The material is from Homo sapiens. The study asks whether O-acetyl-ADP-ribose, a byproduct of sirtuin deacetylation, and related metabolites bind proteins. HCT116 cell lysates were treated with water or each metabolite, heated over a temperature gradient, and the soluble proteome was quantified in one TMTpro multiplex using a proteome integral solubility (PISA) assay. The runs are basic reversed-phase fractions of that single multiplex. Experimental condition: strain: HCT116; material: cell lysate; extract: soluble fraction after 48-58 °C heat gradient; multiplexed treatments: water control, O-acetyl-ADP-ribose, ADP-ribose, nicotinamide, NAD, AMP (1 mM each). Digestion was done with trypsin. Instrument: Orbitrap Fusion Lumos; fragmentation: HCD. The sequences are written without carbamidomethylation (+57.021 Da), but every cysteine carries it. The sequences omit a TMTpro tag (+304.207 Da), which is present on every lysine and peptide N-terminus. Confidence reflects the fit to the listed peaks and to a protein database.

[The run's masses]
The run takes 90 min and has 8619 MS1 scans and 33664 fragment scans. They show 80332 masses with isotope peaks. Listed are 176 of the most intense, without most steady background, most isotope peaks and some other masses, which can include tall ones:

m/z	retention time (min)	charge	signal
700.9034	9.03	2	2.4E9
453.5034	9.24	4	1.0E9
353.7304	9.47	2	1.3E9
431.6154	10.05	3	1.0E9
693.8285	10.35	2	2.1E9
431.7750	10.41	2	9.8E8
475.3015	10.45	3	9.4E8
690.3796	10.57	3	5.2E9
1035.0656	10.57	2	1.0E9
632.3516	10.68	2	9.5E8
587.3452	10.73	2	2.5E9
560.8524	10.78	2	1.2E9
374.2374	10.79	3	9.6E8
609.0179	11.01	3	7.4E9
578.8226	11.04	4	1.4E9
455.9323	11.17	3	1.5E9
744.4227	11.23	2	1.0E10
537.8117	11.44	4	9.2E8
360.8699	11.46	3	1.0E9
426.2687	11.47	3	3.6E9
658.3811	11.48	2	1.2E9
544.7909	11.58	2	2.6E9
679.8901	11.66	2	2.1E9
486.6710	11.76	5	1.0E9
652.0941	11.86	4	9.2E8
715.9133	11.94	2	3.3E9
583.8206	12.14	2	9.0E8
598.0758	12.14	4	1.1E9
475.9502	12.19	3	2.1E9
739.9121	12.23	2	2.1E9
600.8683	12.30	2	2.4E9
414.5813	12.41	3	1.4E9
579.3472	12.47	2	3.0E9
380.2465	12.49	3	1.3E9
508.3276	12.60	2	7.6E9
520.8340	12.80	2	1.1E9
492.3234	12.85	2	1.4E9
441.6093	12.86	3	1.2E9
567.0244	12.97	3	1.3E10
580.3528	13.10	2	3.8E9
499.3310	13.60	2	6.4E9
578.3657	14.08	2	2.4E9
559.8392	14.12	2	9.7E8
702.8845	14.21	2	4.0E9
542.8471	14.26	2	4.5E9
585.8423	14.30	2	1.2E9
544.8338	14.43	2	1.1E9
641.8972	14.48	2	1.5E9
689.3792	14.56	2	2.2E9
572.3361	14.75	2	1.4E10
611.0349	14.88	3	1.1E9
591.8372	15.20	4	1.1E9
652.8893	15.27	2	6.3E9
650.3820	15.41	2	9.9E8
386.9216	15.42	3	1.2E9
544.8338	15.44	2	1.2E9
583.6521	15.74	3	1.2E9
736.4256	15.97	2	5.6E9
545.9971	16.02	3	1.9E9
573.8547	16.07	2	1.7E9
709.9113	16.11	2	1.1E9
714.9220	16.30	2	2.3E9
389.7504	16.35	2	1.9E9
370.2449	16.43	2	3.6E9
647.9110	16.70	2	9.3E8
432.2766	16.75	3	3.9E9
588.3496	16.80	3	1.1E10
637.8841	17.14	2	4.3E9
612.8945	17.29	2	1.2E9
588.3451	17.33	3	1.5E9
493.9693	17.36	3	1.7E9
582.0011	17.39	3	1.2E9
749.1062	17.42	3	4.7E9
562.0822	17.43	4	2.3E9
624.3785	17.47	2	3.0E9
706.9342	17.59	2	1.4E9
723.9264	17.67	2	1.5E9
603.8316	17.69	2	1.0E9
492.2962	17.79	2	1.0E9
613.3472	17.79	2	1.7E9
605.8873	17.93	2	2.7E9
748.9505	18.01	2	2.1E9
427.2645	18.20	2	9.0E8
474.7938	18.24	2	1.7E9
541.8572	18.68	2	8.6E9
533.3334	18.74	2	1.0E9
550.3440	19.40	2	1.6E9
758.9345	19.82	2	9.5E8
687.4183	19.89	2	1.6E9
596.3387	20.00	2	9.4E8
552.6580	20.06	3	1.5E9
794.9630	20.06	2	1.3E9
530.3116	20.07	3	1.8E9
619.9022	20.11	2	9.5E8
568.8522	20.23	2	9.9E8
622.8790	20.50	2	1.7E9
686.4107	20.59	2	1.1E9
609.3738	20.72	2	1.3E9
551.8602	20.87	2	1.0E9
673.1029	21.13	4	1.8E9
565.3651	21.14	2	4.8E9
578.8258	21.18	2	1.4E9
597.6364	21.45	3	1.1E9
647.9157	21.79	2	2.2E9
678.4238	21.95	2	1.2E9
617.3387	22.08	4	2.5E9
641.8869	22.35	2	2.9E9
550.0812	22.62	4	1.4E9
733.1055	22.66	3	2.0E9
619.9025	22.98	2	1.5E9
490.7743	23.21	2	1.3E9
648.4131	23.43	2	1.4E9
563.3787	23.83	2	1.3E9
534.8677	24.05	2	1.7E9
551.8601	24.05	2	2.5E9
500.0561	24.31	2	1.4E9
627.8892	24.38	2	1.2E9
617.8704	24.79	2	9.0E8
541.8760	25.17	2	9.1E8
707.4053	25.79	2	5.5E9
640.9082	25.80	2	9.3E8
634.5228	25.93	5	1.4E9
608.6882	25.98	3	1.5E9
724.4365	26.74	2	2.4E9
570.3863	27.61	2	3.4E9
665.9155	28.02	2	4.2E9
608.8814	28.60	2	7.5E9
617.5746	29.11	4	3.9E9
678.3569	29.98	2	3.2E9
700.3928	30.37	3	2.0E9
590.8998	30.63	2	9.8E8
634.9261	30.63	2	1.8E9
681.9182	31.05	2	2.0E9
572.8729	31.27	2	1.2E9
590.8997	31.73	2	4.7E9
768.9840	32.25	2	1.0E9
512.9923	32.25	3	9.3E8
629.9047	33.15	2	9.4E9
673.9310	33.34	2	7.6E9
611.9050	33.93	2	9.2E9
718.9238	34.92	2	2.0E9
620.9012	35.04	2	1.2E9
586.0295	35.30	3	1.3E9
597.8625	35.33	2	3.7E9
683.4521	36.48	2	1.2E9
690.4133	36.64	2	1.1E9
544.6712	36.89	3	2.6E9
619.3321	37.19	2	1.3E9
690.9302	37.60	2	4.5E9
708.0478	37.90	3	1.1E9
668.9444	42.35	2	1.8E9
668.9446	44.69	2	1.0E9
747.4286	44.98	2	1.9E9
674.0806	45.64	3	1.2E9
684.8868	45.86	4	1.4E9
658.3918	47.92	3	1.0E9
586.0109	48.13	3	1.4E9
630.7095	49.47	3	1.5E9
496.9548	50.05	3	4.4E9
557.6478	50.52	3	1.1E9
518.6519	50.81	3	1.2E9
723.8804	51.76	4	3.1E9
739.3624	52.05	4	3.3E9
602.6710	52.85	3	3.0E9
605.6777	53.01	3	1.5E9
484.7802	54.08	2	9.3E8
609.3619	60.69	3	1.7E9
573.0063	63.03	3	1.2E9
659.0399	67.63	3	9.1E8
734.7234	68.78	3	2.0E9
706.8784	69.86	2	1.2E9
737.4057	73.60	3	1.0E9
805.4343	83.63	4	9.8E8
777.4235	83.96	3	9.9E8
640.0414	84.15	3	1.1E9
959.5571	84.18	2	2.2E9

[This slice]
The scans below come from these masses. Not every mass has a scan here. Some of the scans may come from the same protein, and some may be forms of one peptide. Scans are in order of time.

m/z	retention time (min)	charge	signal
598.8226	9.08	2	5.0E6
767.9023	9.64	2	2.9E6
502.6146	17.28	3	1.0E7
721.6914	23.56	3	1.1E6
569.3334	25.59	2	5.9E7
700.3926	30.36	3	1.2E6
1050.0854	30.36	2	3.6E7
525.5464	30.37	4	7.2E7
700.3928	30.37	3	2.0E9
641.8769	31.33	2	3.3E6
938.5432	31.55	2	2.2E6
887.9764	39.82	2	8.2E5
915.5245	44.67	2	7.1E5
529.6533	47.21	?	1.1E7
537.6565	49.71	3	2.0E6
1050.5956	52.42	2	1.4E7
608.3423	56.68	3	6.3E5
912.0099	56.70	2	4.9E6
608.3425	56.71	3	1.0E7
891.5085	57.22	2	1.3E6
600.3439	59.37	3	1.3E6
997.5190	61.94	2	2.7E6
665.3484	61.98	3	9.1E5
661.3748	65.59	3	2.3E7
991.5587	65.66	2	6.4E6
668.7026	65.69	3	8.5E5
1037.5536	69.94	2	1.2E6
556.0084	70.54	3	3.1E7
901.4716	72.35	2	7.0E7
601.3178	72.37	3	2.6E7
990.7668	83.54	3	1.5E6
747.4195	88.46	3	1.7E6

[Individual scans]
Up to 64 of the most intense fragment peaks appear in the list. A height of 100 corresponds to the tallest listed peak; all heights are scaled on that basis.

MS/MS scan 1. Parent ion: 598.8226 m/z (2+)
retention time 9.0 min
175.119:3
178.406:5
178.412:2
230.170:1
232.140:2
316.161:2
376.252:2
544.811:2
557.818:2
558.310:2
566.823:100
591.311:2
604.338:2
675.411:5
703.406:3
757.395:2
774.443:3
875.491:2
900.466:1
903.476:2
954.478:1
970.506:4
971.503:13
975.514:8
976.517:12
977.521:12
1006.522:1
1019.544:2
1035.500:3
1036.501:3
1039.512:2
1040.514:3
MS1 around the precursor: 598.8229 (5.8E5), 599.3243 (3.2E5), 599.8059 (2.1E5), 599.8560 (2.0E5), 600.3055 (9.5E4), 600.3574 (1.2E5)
Peak annotations: 175.119 is y1, 376.252 is b1, 604.338 is b4, 703.406 is b5, 774.443 is b6, 875.491 is b7, 757.395 is y8-CH4SO, 675.411 is a5, 566.823 is prec-CH4SO^2+
Proposed peptides: {"ANGGVATM[Oxidation]R": "90%"}

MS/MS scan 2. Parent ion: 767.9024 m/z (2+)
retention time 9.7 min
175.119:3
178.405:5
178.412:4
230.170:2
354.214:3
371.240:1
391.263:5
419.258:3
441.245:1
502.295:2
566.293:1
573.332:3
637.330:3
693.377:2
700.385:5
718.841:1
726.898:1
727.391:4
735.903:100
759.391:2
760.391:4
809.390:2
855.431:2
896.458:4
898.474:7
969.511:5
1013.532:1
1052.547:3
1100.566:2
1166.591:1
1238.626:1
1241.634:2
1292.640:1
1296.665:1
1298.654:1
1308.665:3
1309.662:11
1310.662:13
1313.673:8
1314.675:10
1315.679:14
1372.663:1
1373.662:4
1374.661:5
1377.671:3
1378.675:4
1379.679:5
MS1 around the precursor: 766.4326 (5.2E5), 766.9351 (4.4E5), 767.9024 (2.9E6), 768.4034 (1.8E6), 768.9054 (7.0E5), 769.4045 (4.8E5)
Peak annotations: 175.119 is y1, 371.240 is y3, 898.474 is y8, 969.511 is y9, 419.258 is b1, 566.293 is b2, 637.330 is b3, 354.214 is y3-NH3, 441.245 is y4-NH3, 1052.547 is y10-CH4SO, 502.295 is b2-CH4SO, 573.332 is b3-CH4SO, 1013.532 is b7-CH4SO, 1100.566 is b8-CH4SO, 391.263 is a1, 735.903 is prec-CH4SO^2+, 759.391 is prec-NH3^2+
Proposed peptides: {"NM[Oxidation]APSQQSPVR": "90%"}

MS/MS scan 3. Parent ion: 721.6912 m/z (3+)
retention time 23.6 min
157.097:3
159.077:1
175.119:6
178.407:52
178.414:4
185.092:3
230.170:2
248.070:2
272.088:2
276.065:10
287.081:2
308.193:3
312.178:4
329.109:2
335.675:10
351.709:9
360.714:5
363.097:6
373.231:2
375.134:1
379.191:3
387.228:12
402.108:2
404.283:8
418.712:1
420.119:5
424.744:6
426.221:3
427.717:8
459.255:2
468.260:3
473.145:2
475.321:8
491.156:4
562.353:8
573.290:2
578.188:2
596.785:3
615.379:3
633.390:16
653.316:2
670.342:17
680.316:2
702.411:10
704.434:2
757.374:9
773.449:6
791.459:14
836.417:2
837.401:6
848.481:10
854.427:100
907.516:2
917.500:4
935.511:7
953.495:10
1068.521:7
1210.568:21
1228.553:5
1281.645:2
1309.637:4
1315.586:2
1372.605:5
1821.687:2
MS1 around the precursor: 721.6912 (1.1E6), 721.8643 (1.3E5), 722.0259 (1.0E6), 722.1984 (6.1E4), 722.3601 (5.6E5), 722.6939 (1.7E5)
Peak annotations: 175.119 is y1, 312.178 is y2, 426.221 is y3, 573.290 is y4, 670.342 is y5, 335.675 is y5^2+, 757.374 is y6, 379.191 is y6^2+, 854.427 is y7, 427.717 is y7^2+, 953.495 is y8, 1068.521 is y9, 1228.553 is y10, 1315.586 is y11, 1372.605 is y12, 404.283 is b1, 475.321 is b2, 562.353 is b3, 633.390 is b4, 791.459 is b6, 848.481 is b7, 935.511 is b8, 1210.568 is b10, 1309.637 is b11, 653.316 is y5-NH3, 836.417 is y7-H2O, 837.401 is y7-NH3, 418.712 is y7-H2O^2+, 615.379 is b4-H2O, 702.411 is b5-H2O, 773.449 is b6-H2O, 917.500 is b8-H2O, 907.516 is a8, 1281.645 is a11, 157.097 is internal-PS-CO, 159.077 is internal-AS, 185.092 is internal-PS, 248.070 is internal-SC, 276.065 is internal-CD, 363.097 is internal-SCD, 375.134 is internal-CDV, 420.119 is internal-GSCD, 680.316 is internal-PSPFNH
Proposed peptides: {"VASASAGSCDVPSPFNHR": "99%"}

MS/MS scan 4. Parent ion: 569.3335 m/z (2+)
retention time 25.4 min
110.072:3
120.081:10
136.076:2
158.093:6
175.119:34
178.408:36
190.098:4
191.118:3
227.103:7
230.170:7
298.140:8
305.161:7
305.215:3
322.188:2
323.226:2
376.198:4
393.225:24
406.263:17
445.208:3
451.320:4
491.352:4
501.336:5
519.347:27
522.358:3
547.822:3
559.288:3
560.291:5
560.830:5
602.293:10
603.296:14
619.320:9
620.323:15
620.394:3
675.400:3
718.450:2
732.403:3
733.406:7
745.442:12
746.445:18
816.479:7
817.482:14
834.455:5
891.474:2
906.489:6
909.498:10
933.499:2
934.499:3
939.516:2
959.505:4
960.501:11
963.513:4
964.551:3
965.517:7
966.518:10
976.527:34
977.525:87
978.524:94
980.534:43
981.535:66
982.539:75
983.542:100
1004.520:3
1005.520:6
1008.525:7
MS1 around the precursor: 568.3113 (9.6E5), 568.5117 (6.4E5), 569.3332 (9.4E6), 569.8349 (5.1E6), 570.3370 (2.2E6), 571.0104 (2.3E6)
Peak annotations: 175.119 is y1, 322.188 is y2, 393.225 is y3, 619.320 is y5, 732.403 is y6, 406.263 is b1, 519.347 is b2, 745.442 is b4, 816.479 is b5, 158.093 is y1-NH3, 305.161 is y2-NH3, 376.198 is y3-NH3, 602.293 is y5-NH3, 501.336 is b2-H2O, 491.352 is a2, 120.081 is immonium F, 305.215 is cleaved tag
Proposed peptides: {"TIPEAFR": "98%"}

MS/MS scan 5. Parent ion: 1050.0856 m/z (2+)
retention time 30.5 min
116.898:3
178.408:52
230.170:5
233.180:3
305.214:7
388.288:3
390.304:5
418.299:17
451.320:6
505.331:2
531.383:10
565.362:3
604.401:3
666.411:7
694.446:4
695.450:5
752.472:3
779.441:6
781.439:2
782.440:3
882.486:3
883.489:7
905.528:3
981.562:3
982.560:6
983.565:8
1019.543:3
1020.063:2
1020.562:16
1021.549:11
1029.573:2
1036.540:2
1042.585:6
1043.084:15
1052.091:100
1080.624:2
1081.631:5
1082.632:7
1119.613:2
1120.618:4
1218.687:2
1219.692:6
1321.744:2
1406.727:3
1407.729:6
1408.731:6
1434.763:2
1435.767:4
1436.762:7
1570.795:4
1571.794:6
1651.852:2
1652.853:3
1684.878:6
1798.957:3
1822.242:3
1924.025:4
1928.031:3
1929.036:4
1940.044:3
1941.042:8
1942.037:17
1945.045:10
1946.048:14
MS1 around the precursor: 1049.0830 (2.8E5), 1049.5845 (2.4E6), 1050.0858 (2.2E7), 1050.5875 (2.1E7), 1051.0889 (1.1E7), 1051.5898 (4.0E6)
Peak annotations: 451.320 is y1, 565.362 is y2, 666.411 is y3, 781.439 is y4, 882.486 is y5, 1019.543 is y6, 418.299 is b1, 531.383 is b2, 694.446 is b3, 981.562 is b6, 1080.624 is b7, 390.304 is a1, 305.214 is cleaved tag
Proposed peptides: {"LLYGTEVHTDTNK": "90%"}

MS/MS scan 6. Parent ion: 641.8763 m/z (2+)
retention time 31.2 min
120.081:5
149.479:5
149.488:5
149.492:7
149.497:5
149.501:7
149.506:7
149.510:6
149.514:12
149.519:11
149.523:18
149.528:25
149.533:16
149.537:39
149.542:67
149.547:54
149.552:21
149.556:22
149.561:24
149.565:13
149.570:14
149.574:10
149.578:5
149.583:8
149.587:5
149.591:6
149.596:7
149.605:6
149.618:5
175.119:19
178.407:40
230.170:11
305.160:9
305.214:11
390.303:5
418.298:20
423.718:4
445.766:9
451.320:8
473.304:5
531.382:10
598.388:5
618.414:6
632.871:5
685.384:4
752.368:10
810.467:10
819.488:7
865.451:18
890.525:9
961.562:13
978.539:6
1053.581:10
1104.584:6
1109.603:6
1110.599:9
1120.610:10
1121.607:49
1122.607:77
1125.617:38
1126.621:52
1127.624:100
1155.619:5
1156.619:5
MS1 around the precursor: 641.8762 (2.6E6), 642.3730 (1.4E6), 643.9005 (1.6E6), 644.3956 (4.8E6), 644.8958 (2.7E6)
Peak annotations: 175.119 is y1, 752.368 is y7, 865.451 is y8, 418.298 is b1, 531.382 is b2, 618.414 is b3, 819.488 is b5, 890.525 is b6, 961.562 is b7, 305.160 is y2-NH3, 390.303 is a1, 632.871 is prec-H2O^2+, 120.081 is immonium F, 305.214 is cleaved tag
Proposed peptides: {"LISSNAAFR": "90%"}

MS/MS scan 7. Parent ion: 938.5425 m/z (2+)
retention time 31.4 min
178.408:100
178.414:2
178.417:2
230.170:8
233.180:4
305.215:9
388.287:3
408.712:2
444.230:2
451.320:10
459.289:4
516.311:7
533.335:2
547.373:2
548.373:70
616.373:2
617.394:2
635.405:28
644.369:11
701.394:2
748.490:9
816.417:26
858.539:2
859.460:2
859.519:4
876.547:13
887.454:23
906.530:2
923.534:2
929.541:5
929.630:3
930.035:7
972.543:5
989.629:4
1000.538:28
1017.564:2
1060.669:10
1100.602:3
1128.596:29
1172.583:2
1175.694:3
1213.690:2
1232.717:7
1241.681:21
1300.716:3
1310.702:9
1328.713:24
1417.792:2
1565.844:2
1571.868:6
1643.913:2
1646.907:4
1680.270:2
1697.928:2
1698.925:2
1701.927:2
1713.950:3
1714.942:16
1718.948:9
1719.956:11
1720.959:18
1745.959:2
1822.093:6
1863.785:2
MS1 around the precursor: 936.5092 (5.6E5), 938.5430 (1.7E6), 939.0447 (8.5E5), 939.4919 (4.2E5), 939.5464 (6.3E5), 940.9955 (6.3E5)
Peak annotations: 451.320 is y1, 548.373 is y2, 635.405 is y3, 748.490 is y4, 876.547 is y5, 989.629 is y6, 1060.669 is y7, 1175.694 is y8, 1232.717 is y9, 1417.792 is y11, 459.289 is b2, 516.311 is b3, 644.369 is b4, 701.394 is b5, 816.417 is b6, 887.454 is b7, 1000.538 is b8, 1128.596 is b9, 1241.681 is b10, 1328.713 is b11, 617.394 is y3-H2O, 858.539 is y5-H2O, 859.519 is y5-NH3, 1310.702 is b11-H2O, 616.373 is a4, 859.460 is a7, 972.543 is a8, 1100.602 is a9, 1213.690 is a10, 1300.716 is a11, 929.541 is prec-H2O^2+, 930.035 is prec-NH3^2+, 305.215 is cleaved tag
Proposed peptides: {"PGGQGDAIQLSPK": "99%"}

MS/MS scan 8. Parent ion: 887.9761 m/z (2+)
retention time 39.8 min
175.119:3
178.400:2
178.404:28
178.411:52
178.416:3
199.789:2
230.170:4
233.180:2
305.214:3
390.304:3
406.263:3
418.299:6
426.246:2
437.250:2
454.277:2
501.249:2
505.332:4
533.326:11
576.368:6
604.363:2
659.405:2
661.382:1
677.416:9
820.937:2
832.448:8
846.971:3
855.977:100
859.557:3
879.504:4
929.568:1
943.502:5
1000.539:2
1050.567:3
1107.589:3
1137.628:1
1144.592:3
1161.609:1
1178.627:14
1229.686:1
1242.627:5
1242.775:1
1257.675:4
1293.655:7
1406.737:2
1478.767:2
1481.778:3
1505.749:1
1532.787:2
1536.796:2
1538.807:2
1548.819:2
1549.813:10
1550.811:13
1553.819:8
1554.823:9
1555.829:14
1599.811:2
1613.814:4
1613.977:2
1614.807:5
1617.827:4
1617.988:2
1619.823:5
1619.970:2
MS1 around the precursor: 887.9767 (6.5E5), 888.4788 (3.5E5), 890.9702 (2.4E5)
Peak annotations: 175.119 is y1, 943.502 is y9, 1242.627 is y13, 418.299 is b1, 533.326 is b2, 604.363 is b3, 661.382 is b4, 832.448 is b6, 1000.539 is b8, 1144.592 is b10, 1257.675 is b11, 454.277 is y4-CH4SO, 501.249 is y4-NH3, 879.504 is y9-CH4SO, 1050.567 is y11-CH4SO, 1107.589 is y12-CH4SO, 1178.627 is y13-CH4SO, 1293.655 is y14-CH4SO, 390.304 is a1, 505.332 is a2, 576.368 is a3, 1229.686 is a11, 855.977 is prec-CH4SO^2+, 305.214 is cleaved tag
Proposed peptides: {"LDAGGNPASGLPM[Oxidation]VR": "99%"}

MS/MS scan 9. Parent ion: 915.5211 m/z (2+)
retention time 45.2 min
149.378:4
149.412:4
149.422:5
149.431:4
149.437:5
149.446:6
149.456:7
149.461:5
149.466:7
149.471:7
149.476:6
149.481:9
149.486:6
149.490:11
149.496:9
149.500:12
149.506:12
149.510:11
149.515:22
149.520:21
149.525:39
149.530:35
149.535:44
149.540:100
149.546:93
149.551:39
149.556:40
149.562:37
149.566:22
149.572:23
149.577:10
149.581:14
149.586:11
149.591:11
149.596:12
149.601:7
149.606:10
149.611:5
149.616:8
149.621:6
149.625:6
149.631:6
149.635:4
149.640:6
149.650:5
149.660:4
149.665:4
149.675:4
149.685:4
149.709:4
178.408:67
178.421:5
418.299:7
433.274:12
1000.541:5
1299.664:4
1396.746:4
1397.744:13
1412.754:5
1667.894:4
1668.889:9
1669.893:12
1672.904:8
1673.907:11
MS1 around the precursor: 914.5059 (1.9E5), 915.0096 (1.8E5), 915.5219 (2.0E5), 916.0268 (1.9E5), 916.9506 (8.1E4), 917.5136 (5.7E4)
Peak annotations: 1299.664 is y14, 1412.754 is y15, 418.299 is b1
Proposed peptides: {"LLASSPALPSSGAQAR": "60%", "anything else": "40%"}

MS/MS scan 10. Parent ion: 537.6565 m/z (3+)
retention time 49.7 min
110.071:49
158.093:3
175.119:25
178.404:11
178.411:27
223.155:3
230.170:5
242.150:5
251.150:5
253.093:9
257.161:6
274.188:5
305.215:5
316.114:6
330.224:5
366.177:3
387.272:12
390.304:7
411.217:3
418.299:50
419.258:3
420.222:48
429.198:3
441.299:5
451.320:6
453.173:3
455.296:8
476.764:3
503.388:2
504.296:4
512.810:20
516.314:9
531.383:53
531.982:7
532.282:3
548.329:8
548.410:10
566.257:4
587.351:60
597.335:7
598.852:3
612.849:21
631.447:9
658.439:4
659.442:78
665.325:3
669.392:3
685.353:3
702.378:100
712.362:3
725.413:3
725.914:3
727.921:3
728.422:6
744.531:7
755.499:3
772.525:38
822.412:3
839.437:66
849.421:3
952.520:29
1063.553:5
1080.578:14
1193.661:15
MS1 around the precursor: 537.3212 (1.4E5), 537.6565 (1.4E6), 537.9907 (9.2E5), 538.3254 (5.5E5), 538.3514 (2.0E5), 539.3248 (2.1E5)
Peak annotations: 175.119 is y1, 274.188 is y2, 387.272 is y3, 516.314 is y4, 587.351 is y5, 702.378 is y6, 839.437 is y7, 420.222 is y7^2+, 952.520 is y8, 476.764 is y8^2+, 1080.578 is y9, 1193.661 is y10, 597.335 is y10^2+, 418.299 is b1, 531.383 is b2, 659.442 is b3, 772.525 is b4, 455.296 is b5^2+, 512.810 is b6^2+, 548.329 is b7^2+, 612.849 is b8^2+, 669.392 is b9^2+, 158.093 is y1-NH3, 257.161 is y2-NH3, 685.353 is y6-NH3, 822.412 is y7-NH3, 411.217 is y7-H2O^2+, 1063.553 is y9-NH3, 532.282 is y9-NH3^2+, 755.499 is b4-NH3, 504.296 is b6-NH3^2+, 390.304 is a1, 503.388 is a2, 631.447 is a3, 744.531 is a4, 531.982 is prec-NH3^3+, 223.155 is internal-LH-CO, 242.150 is internal-LQ, 251.150 is internal-LH, 253.093 is internal-HD, 316.114 is internal-DAE, 366.177 is internal-LHD, 429.198 is internal-DAEI, 453.173 is internal-HDAE, 110.071 is immonium H, 305.215 is cleaved tag
Proposed peptides: {"LLQLHDAEIVR": "99%"}

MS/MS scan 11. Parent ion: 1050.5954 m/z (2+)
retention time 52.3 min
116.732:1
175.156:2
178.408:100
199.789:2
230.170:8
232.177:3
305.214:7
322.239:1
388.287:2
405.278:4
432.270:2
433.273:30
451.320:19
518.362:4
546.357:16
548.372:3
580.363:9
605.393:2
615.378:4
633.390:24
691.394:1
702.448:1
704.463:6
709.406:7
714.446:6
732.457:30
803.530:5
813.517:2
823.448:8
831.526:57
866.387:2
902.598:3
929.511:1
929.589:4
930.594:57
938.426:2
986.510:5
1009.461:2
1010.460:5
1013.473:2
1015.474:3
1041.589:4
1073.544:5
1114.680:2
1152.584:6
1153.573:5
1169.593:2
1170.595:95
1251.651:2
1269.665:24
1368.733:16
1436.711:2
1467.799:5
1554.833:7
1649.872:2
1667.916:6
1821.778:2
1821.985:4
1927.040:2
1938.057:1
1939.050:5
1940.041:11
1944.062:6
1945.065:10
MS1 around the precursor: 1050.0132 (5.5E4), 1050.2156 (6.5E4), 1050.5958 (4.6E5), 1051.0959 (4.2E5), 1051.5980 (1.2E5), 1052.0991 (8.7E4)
Peak annotations: 451.320 is y1, 580.363 is y2, 709.406 is y3, 823.448 is y4, 986.510 is y5, 1073.544 is y6, 1170.595 is y7, 1269.665 is y8, 1368.733 is y9, 1467.799 is y10, 1554.833 is y11, 1667.916 is y12, 433.273 is b1, 546.357 is b2, 633.390 is b3, 732.457 is b4, 831.526 is b5, 930.594 is b6, 1114.680 is b8, 1649.872 is b12, 691.394 is y3-H2O, 1152.584 is y7-H2O, 1153.573 is y7-NH3, 1251.651 is y8-H2O, 615.378 is b3-H2O, 714.446 is b4-H2O, 813.517 is b5-H2O, 405.278 is a1, 518.362 is a2, 605.393 is a3, 704.463 is a4, 803.530 is a5, 902.598 is a6, 1041.589 is prec-H2O^2+, 305.214 is cleaved tag
Proposed peptides: {"QLSVVVPSYNEEK": "99%"}

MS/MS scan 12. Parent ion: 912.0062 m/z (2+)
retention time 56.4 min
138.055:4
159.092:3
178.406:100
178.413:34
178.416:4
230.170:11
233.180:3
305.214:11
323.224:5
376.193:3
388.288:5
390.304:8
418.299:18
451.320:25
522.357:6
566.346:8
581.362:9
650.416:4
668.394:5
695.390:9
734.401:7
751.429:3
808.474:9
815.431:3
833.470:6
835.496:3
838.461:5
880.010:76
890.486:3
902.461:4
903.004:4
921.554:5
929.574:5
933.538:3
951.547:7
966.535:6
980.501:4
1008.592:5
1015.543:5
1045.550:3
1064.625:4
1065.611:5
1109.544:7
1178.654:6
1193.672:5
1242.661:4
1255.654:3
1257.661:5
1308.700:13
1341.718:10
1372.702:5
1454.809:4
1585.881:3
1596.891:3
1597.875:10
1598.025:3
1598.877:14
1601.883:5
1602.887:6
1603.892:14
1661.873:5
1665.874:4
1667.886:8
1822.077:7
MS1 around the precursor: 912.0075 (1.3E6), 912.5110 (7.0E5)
Peak annotations: 451.320 is y1, 566.346 is y2, 695.390 is y3, 808.474 is y4, 921.554 is y5, 1008.592 is y6, 1242.661 is y8, 418.299 is b1, 581.362 is b2, 668.394 is b3, 815.431 is b4, 902.461 is b5, 1015.543 is b6, 1257.661 is b8, 1372.702 is b9, 1178.654 is y8-CH4SO, 1341.718 is y9-CH4SO, 751.429 is b4-CH4SO, 838.461 is b5-CH4SO, 951.547 is b6-CH4SO, 1064.625 is b7-CH4SO, 1193.672 is b8-CH4SO, 1308.700 is b9-CH4SO, 390.304 is a1, 880.010 is prec-CH4SO^2+, 903.004 is prec-H2O^2+, 305.214 is cleaved tag
Proposed peptides: {"LYSM[Oxidation]SLLEDK": "99%"}

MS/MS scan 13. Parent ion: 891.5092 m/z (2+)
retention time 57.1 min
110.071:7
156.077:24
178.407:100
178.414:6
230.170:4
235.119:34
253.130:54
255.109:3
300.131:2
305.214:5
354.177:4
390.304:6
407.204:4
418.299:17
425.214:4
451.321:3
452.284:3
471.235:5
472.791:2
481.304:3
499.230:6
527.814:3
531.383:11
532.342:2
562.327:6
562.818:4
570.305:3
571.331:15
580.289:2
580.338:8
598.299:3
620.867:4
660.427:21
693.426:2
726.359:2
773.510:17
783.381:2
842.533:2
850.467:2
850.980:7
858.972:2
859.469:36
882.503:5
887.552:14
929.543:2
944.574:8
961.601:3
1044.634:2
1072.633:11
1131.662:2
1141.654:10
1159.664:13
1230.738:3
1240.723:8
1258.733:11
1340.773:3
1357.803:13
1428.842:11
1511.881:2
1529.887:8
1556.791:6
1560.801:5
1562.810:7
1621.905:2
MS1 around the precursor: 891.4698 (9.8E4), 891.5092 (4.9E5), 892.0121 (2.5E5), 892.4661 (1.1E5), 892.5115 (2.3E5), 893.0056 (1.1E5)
Peak annotations: 156.077 is y1, 253.130 is y2, 354.177 is y3, 425.214 is y4, 418.299 is b1, 531.383 is b2, 660.427 is b3, 773.510 is b4, 887.552 is b5, 944.574 is b6, 1072.633 is b7, 1159.664 is b8, 1258.733 is b9, 1357.803 is b10, 1428.842 is b11, 1529.887 is b12, 235.119 is y2-H2O, 407.204 is y4-H2O, 1141.654 is b8-H2O, 1240.723 is b9-H2O, 1340.773 is b10-NH3, 1511.881 is b12-H2O, 390.304 is a1, 1044.634 is a7, 1230.738 is a9, 882.503 is prec-H2O^2+, 300.131 is internal-NGQ, 110.071 is immonium H, 305.214 is cleaved tag
Proposed peptides: {"IIEINGQSVVATPH": "99%"}

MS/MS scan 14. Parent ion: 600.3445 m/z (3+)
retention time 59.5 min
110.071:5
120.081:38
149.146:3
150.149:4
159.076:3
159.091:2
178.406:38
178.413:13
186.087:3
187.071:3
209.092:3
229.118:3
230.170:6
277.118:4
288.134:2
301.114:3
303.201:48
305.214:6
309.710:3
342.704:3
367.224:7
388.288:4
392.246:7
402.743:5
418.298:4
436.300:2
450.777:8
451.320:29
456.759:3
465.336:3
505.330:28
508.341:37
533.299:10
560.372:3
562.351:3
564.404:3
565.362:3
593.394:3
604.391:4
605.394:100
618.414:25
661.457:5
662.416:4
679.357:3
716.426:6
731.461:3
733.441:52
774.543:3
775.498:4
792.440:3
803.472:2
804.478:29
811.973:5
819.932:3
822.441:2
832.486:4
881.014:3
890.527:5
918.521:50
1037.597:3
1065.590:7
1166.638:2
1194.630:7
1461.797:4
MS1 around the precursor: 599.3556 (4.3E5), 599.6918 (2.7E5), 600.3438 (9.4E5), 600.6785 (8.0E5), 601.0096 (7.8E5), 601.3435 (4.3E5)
Peak annotations: 451.320 is y1, 508.341 is y2, 605.394 is y3, 303.201 is y3^2+, 392.246 is b1, 505.330 is b2, 618.414 is b3, 733.441 is b4, 804.478 is b5, 918.521 is b6, 1065.590 is b7, 1194.630 is b8, 716.426 is y4-H2O, 890.527 is a6, 1037.597 is a7, 1166.638 is a8, 159.076 is internal-DA-CO, 186.087 is internal-AN, 187.071 is internal-DA, 229.118 is internal-LD, 277.118 is internal-FE, 301.114 is internal-DAN, 120.081 is immonium F, 305.214 is cleaved tag
Proposed peptides: {"SLLDANFEPGK": "99%"}

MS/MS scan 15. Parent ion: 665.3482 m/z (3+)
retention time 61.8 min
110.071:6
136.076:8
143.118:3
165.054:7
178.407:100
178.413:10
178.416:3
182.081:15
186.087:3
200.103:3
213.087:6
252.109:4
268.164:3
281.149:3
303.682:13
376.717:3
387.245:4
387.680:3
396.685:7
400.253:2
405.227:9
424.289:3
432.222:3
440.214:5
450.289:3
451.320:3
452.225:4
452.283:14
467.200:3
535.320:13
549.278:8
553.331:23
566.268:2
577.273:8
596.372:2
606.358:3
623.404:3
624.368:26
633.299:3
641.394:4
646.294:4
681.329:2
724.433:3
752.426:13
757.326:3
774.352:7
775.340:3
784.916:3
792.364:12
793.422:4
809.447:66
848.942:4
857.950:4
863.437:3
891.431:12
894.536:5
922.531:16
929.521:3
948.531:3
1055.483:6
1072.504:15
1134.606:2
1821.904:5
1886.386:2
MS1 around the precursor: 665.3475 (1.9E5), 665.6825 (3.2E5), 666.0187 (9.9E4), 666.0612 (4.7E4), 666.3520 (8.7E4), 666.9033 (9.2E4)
Peak annotations: 182.081 is y1, 281.149 is y2, 633.299 is y5, 1072.504 is y9, 452.283 is b1, 553.331 is b2, 624.368 is b3, 752.426 is b4, 809.447 is b5, 922.531 is b6, 1134.606 is b8, 793.422 is b12^2+, 1055.483 is y9-NH3, 535.320 is b2-H2O, 606.358 is b3-H2O, 848.942 is b13-NH3^2+, 424.289 is a1, 596.372 is a3, 724.433 is a4, 894.536 is a6, 186.087 is internal-QG, 200.103 is internal-AQ, 213.087 is internal-PD, 252.109 is internal-NH, 268.164 is internal-GLP, 440.214 is internal-PDLN, 452.225 is internal-LNHS, 467.200 is internal-NHSQ, 577.273 is internal-PDLNH, 110.071 is immonium H, 136.076 is immonium Y
Proposed peptides: {"FTAQGLPDLNHSQVY": "99%"}

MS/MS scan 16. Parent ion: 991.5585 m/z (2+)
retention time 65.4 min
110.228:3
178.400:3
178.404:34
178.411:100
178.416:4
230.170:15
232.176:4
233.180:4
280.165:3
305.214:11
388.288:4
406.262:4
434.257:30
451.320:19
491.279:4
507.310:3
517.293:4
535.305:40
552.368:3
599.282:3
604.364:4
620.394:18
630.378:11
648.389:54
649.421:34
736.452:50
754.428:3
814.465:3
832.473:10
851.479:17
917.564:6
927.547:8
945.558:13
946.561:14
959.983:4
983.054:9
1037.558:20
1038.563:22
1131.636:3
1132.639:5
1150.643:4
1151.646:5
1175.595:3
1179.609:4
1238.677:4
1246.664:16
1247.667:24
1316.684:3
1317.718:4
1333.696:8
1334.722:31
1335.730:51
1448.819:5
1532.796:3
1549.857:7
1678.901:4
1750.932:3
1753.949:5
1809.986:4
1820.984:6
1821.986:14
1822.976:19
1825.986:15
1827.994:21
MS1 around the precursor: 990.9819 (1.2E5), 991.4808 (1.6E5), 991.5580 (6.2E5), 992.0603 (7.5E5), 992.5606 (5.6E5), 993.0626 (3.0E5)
Peak annotations: 451.320 is y1, 552.368 is y2, 649.421 is y3, 736.452 is y4, 851.479 is y5, 1037.558 is y6, 1150.643 is y7, 1334.722 is y9, 434.257 is b1, 535.305 is b2, 648.389 is b3, 832.473 is b5, 945.558 is b6, 1131.636 is b7, 1246.664 is b8, 1333.696 is b9, 1132.639 is y7-H2O, 517.293 is b2-H2O, 630.378 is b3-H2O, 814.465 is b5-H2O, 927.547 is b6-H2O, 406.262 is a1, 507.310 is a2, 620.394 is a3, 917.564 is a6, 983.054 is prec-NH3^2+, 599.282 is internal-PSIWD, 305.214 is cleaved tag, 946.561 is b6 iso1, 1038.563 is y6 iso1, 1151.646 is y7 iso1, 1247.667 is b8 iso1, 1335.730 is y9 iso1
Proposed peptides: {"ETLPSIWDSPTK": "99%"}

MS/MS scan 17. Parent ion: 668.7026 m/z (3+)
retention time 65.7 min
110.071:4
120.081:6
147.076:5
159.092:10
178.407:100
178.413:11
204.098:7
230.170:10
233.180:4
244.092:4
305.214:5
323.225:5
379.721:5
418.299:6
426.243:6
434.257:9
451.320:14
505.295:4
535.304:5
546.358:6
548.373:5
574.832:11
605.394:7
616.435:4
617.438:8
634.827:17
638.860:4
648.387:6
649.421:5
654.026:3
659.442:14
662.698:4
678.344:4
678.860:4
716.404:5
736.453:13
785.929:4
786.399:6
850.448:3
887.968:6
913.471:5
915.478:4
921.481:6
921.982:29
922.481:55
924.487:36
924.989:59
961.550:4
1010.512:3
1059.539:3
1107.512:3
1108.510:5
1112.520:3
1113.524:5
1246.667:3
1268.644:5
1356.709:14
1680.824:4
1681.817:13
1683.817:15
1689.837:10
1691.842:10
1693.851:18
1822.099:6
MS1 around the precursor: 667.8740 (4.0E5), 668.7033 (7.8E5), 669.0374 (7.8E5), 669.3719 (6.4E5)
Peak annotations: 451.320 is y1, 649.421 is y3, 736.453 is y4, 1059.539 is y6, 1356.709 is y9, 678.860 is y9^2+, 785.929 is y11^2+, 434.257 is b1, 535.304 is b2, 648.387 is b3, 1268.644 is b8, 662.698 is prec-H2O^3+, 159.092 is immonium W, 305.214 is cleaved tag
Proposed peptides: {"ETLPSIWDSPTK with a sodium ion in place of a proton (+21.982 Da); the site is not settled": "40%", "anything else": "60%"}

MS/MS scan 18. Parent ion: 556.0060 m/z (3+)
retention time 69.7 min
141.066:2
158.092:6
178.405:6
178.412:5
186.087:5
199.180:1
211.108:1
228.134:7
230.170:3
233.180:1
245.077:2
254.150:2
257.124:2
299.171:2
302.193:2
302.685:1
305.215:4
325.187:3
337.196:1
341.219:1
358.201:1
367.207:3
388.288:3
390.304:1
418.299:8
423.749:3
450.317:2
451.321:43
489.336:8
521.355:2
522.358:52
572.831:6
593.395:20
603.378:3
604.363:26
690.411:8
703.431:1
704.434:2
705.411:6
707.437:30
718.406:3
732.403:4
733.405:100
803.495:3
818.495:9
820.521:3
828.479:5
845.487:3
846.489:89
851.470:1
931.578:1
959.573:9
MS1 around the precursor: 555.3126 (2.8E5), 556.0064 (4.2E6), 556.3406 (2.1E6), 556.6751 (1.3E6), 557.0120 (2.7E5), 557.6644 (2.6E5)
Peak annotations: 451.321 is y1, 522.358 is y2, 593.395 is y3, 707.437 is y4, 820.521 is y5, 418.299 is b1, 489.336 is b2, 604.363 is b3, 733.405 is b4, 846.489 is b5, 959.573 is b6, 690.411 is y4-NH3, 803.495 is y5-NH3, 828.479 is b5-H2O, 390.304 is a1, 705.411 is a4, 818.495 is a5, 931.578 is a6, 158.092 is internal-NA-CO, 186.087 is internal-NA, 228.134 is internal-IN, 245.077 is internal-DE, 257.124 is internal-NAA, 299.171 is internal-INA, 341.219 is internal-LIN, 305.215 is cleaved tag
Proposed peptides: {"LADELINAAK": "99%"}

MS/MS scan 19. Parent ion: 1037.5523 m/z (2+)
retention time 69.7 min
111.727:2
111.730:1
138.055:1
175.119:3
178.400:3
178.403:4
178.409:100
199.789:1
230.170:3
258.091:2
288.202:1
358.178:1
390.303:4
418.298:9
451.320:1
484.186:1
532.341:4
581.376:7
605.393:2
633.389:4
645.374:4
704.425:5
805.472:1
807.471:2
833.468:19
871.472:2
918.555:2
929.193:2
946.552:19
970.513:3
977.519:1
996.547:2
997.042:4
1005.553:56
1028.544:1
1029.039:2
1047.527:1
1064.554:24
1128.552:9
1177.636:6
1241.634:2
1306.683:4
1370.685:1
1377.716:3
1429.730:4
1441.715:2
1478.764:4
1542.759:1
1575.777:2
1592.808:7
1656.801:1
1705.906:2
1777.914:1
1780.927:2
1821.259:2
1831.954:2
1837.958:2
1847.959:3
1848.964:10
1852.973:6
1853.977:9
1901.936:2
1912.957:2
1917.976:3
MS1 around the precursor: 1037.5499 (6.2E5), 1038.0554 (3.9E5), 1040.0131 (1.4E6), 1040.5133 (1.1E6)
Peak annotations: 175.119 is y1, 288.202 is y2, 645.374 is y5, 871.472 is y7, 1128.552 is y9, 1241.634 is y10, 1370.685 is y11, 1441.715 is y12, 1542.759 is y13, 1656.801 is y14, 418.298 is b1, 532.341 is b2, 633.389 is b3, 704.425 is b4, 833.468 is b5, 946.552 is b6, 1429.730 is b10, 581.376 is y5-CH4SO, 807.471 is y7-CH4SO, 1064.554 is y9-CH4SO, 1177.636 is y10-CH4SO, 1306.683 is y11-CH4SO, 1377.716 is y12-CH4SO, 1478.764 is y13-CH4SO, 1592.808 is y14-CH4SO, 390.303 is a1, 605.393 is a3, 805.472 is a5, 918.555 is a6, 1005.553 is prec-CH4SO^2+, 1028.544 is prec-H2O^2+, 1029.039 is prec-NH3^2+, 358.178 is internal-PIM[Oxidation], 484.186 is internal-PCPE
Proposed peptides: {"LNTAEIPCPEPIM[Oxidation]LR": "99%"}

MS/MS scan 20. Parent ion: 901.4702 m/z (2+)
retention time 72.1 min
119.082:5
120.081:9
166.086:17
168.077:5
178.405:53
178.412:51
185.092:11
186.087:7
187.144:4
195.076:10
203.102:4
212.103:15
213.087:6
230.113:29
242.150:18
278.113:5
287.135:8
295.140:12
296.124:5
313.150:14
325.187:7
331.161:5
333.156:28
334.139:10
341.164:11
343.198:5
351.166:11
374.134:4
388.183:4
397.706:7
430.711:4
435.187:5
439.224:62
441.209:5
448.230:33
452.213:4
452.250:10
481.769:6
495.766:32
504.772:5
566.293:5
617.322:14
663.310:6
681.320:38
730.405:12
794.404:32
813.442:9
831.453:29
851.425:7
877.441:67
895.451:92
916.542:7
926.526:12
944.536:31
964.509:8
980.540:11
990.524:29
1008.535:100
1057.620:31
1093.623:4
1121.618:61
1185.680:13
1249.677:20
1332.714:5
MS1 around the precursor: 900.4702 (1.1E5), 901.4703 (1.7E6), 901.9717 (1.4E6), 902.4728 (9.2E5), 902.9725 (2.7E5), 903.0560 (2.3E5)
Peak annotations: 166.086 is y1, 351.166 is y3, 452.213 is y4, 452.250 is b1, 566.293 is b2, 681.320 is b3, 794.404 is b4, 895.451 is b5, 1008.535 is b6, 1121.618 is b7, 1249.677 is b8, 333.156 is y3-H2O, 334.139 is y3-NH3, 435.187 is y4-NH3, 617.322 is b3-CH4SO, 663.310 is b3-H2O, 730.405 is b4-CH4SO, 831.453 is b5-CH4SO, 877.441 is b5-H2O, 944.536 is b6-CH4SO, 990.524 is b6-H2O, 1057.620 is b7-CH4SO, 1185.680 is b8-CH4SO, 1332.714 is b9-H2O, 980.540 is a6, 1093.623 is a7, 185.092 is internal-TT-H2O, 186.087 is internal-QG, 203.102 is internal-TT, 212.103 is internal-QT-H2O, 230.113 is internal-QT, 242.150 is internal-IQ, 287.135 is internal-TQG, 313.150 is internal-QTT-H2O, 325.187 is internal-IQT-H2O, 331.161 is internal-QTT, 343.198 is internal-IQT, 388.183 is internal-TTQG, 120.081 is immonium F
Proposed peptides: {"M[Oxidation]NDLTIIQTTQGF": "99%"}

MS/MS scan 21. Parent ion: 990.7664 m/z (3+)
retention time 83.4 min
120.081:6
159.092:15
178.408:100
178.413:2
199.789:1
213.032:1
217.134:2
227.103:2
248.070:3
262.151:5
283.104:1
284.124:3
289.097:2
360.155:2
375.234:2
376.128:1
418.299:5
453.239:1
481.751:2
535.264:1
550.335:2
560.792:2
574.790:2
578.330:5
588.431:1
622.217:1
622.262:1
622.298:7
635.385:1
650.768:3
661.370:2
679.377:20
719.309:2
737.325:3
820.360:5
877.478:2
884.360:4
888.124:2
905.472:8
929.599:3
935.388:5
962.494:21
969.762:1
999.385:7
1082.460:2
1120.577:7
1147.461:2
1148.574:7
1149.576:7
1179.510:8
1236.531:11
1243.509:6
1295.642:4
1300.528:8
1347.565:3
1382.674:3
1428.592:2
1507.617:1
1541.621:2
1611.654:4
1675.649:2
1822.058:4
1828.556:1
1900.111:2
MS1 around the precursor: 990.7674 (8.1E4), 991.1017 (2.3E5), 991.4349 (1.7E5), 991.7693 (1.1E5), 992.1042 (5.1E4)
Peak annotations: 262.151 is y2, 375.234 is y3, 535.264 is y4, 622.298 is y5, 737.325 is y6, 884.360 is y7, 999.385 is y8, 1243.509 is y10, 622.262 is y10^2+, 1300.528 is y11, 650.768 is y11^2+, 1428.592 is y12, 1675.649 is y14, 418.299 is b1, 578.330 is b2, 679.377 is b3, 905.472 is b5, 962.494 is b6, 1148.574 is b7, 1295.642 is b8, 1382.674 is b9, 719.309 is y6-H2O, 820.360 is y7-CH4SO, 935.388 is y8-CH4SO, 1082.460 is y9-CH4SO, 1179.510 is y10-CH4SO, 1236.531 is y11-CH4SO, 1611.654 is y14-CH4SO, 661.370 is b3-H2O, 550.335 is a2, 877.478 is a5, 1120.577 is a7, 227.103 is internal-PE, 248.070 is internal-SC, 284.124 is internal-PEG, 289.097 is internal-CQ, 360.155 is internal-PFD, 376.128 is internal-SCQ, 622.217 is internal-PFDM[Oxidation]D, 120.081 is immonium F, 159.092 is immonium W, 1149.576 is b7 iso1
Proposed peptides: {"LCTPEGWFSCQGPFDM[Oxidation]DSCLSR": "99%"}

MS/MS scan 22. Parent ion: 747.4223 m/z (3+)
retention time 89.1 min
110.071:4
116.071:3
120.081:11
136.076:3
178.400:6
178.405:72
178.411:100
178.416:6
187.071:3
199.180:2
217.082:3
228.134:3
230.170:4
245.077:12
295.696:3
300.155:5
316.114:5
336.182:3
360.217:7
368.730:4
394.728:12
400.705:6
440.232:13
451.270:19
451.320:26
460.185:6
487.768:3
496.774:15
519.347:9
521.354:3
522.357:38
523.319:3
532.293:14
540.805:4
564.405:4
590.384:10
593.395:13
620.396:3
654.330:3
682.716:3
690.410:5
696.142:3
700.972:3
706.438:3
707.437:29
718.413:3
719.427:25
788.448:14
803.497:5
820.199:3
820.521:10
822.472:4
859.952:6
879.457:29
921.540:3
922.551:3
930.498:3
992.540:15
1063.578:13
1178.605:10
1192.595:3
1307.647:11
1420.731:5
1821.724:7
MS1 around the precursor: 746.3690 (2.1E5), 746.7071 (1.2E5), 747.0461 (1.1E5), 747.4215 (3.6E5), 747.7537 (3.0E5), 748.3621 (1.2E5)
Compared with scan 18, this peptide measures about 574.25 Da heavier. The peaks in common include that scan's y1, y2, y3, y4 and y5. Moved by the same mass: scan 18's b1 to 992.540 (b6 here), b2 to 1063.578 (b7 here), b3 to 1178.605 (b8 here), b4 to 1307.647 (b9 here), b5 to 1420.731 (b10 here).
Peak annotations: 451.320 is y1, 522.357 is y2, 593.395 is y3, 707.437 is y4, 820.521 is y5, 519.347 is b2, 590.384 is b3, 719.427 is b4, 879.457 is b5, 992.540 is b6, 1063.578 is b7, 1178.605 is b8, 1307.647 is b9, 1420.731 is b10, 690.410 is y4-NH3, 803.497 is y5-NH3, 523.319 is y7-NH3^2+, 300.155 is internal-LAD, 316.114 is internal-ADE, 460.185 is internal-CLAD
Proposed peptides: {"TIAECLADELINAAK": "99%"}

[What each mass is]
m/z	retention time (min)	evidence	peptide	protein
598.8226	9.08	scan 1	ANGGVATM[Oxidation]R	PGM2
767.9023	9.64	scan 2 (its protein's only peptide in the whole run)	NM[Oxidation]APSQQSPVR	ABI2 (rests on one peptide)
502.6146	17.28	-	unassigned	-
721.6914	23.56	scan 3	VASASAGSCDVPSPFNHR	DBN1
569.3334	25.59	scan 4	TIPEAFR	CLIC1
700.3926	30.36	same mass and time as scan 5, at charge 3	LLYGTEVHTDTNK	CLIC1
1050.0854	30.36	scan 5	LLYGTEVHTDTNK	CLIC1
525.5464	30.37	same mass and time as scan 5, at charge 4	LLYGTEVHTDTNK	CLIC1
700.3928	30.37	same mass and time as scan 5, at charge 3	LLYGTEVHTDTNK	CLIC1
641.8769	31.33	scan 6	LISSNAAFR	ARHGEF16
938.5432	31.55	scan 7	PGGQGDAIQLSPK	ARHGEF16
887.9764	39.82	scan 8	LDAGGNPASGLPM[Oxidation]VR	ARHGEF16
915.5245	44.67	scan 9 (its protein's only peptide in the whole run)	LLASSPALPSSGAQAR (uncertain)	GTSE1, if the peptide is right (rests on one peptide)
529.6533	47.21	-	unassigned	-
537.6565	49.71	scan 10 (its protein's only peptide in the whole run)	LLQLHDAEIVR	PRC1 (rests on one peptide)
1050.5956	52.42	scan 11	QLSVVVPSYNEEK	ALG5
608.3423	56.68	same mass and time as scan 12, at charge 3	LYSM[Oxidation]SLLEDK	SCPEP1
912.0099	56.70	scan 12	LYSM[Oxidation]SLLEDK	SCPEP1
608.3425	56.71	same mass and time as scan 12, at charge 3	LYSM[Oxidation]SLLEDK	SCPEP1
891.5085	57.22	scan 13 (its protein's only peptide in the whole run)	IIEINGQSVVATPH	APBA3 (or a close relative) (rests on one peptide)
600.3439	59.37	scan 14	SLLDANFEPGK	USP47
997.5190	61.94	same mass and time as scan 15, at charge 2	FTAQGLPDLNHSQVY	UPF1
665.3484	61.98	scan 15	FTAQGLPDLNHSQVY	UPF1
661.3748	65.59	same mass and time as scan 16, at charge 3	ETLPSIWDSPTK	ALG5
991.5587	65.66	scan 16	ETLPSIWDSPTK	ALG5
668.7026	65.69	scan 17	ETLPSIWDSPTK with a sodium ion in place of a proton (+21.982 Da) (unlocalised) (only a guess)	ALG5, if the peptide is right
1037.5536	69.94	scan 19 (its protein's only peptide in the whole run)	LNTAEIPCPEPIM[Oxidation]LR	RIOK1 (rests on one peptide)
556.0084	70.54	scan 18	LADELINAAK	RPS5
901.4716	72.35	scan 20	M[Oxidation]NDLTIIQTTQGF	PGM2
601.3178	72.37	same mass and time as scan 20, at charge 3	M[Oxidation]NDLTIIQTTQGF	PGM2
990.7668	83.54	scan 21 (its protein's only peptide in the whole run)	LCTPEGWFSCQGPFDM[Oxidation]DSCLSR	DFFB (rests on one peptide)
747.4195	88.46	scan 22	TIAECLADELINAAK	RPS5

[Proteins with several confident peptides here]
- Scans 1 and 20: 2 peptides of Phosphopentomutase (PGM2, Q96G03). These scans cover residues 73-85 and 550-558 of its 612 residues.
- Scans 4 and 5: 2 peptides of Chloride intracellular channel protein 1 (CLIC1, O00299). These scans cover residues 67-79 and 198-204 of its 241 residues.
- Scans 6, 7 and 8: 3 peptides of Rho guanine nucleotide exchange factor 16 (ARHGEF16, Q5VV41). These scans cover residues 25-39, 164-176 and 391-399 of its 709 residues.
- Scans 11 and 16: 2 peptides of Dolichyl-phosphate beta-glucosyltransferase (ALG5, Q9Y673). These scans cover residues 54-78 of its 324 residues. Scan 17 may belong here too.
- Scans 18 and 22: 2 peptides of Small ribosomal subunit protein uS7 (RPS5, P46782). These scans cover residues 168-182 of its 204 residues.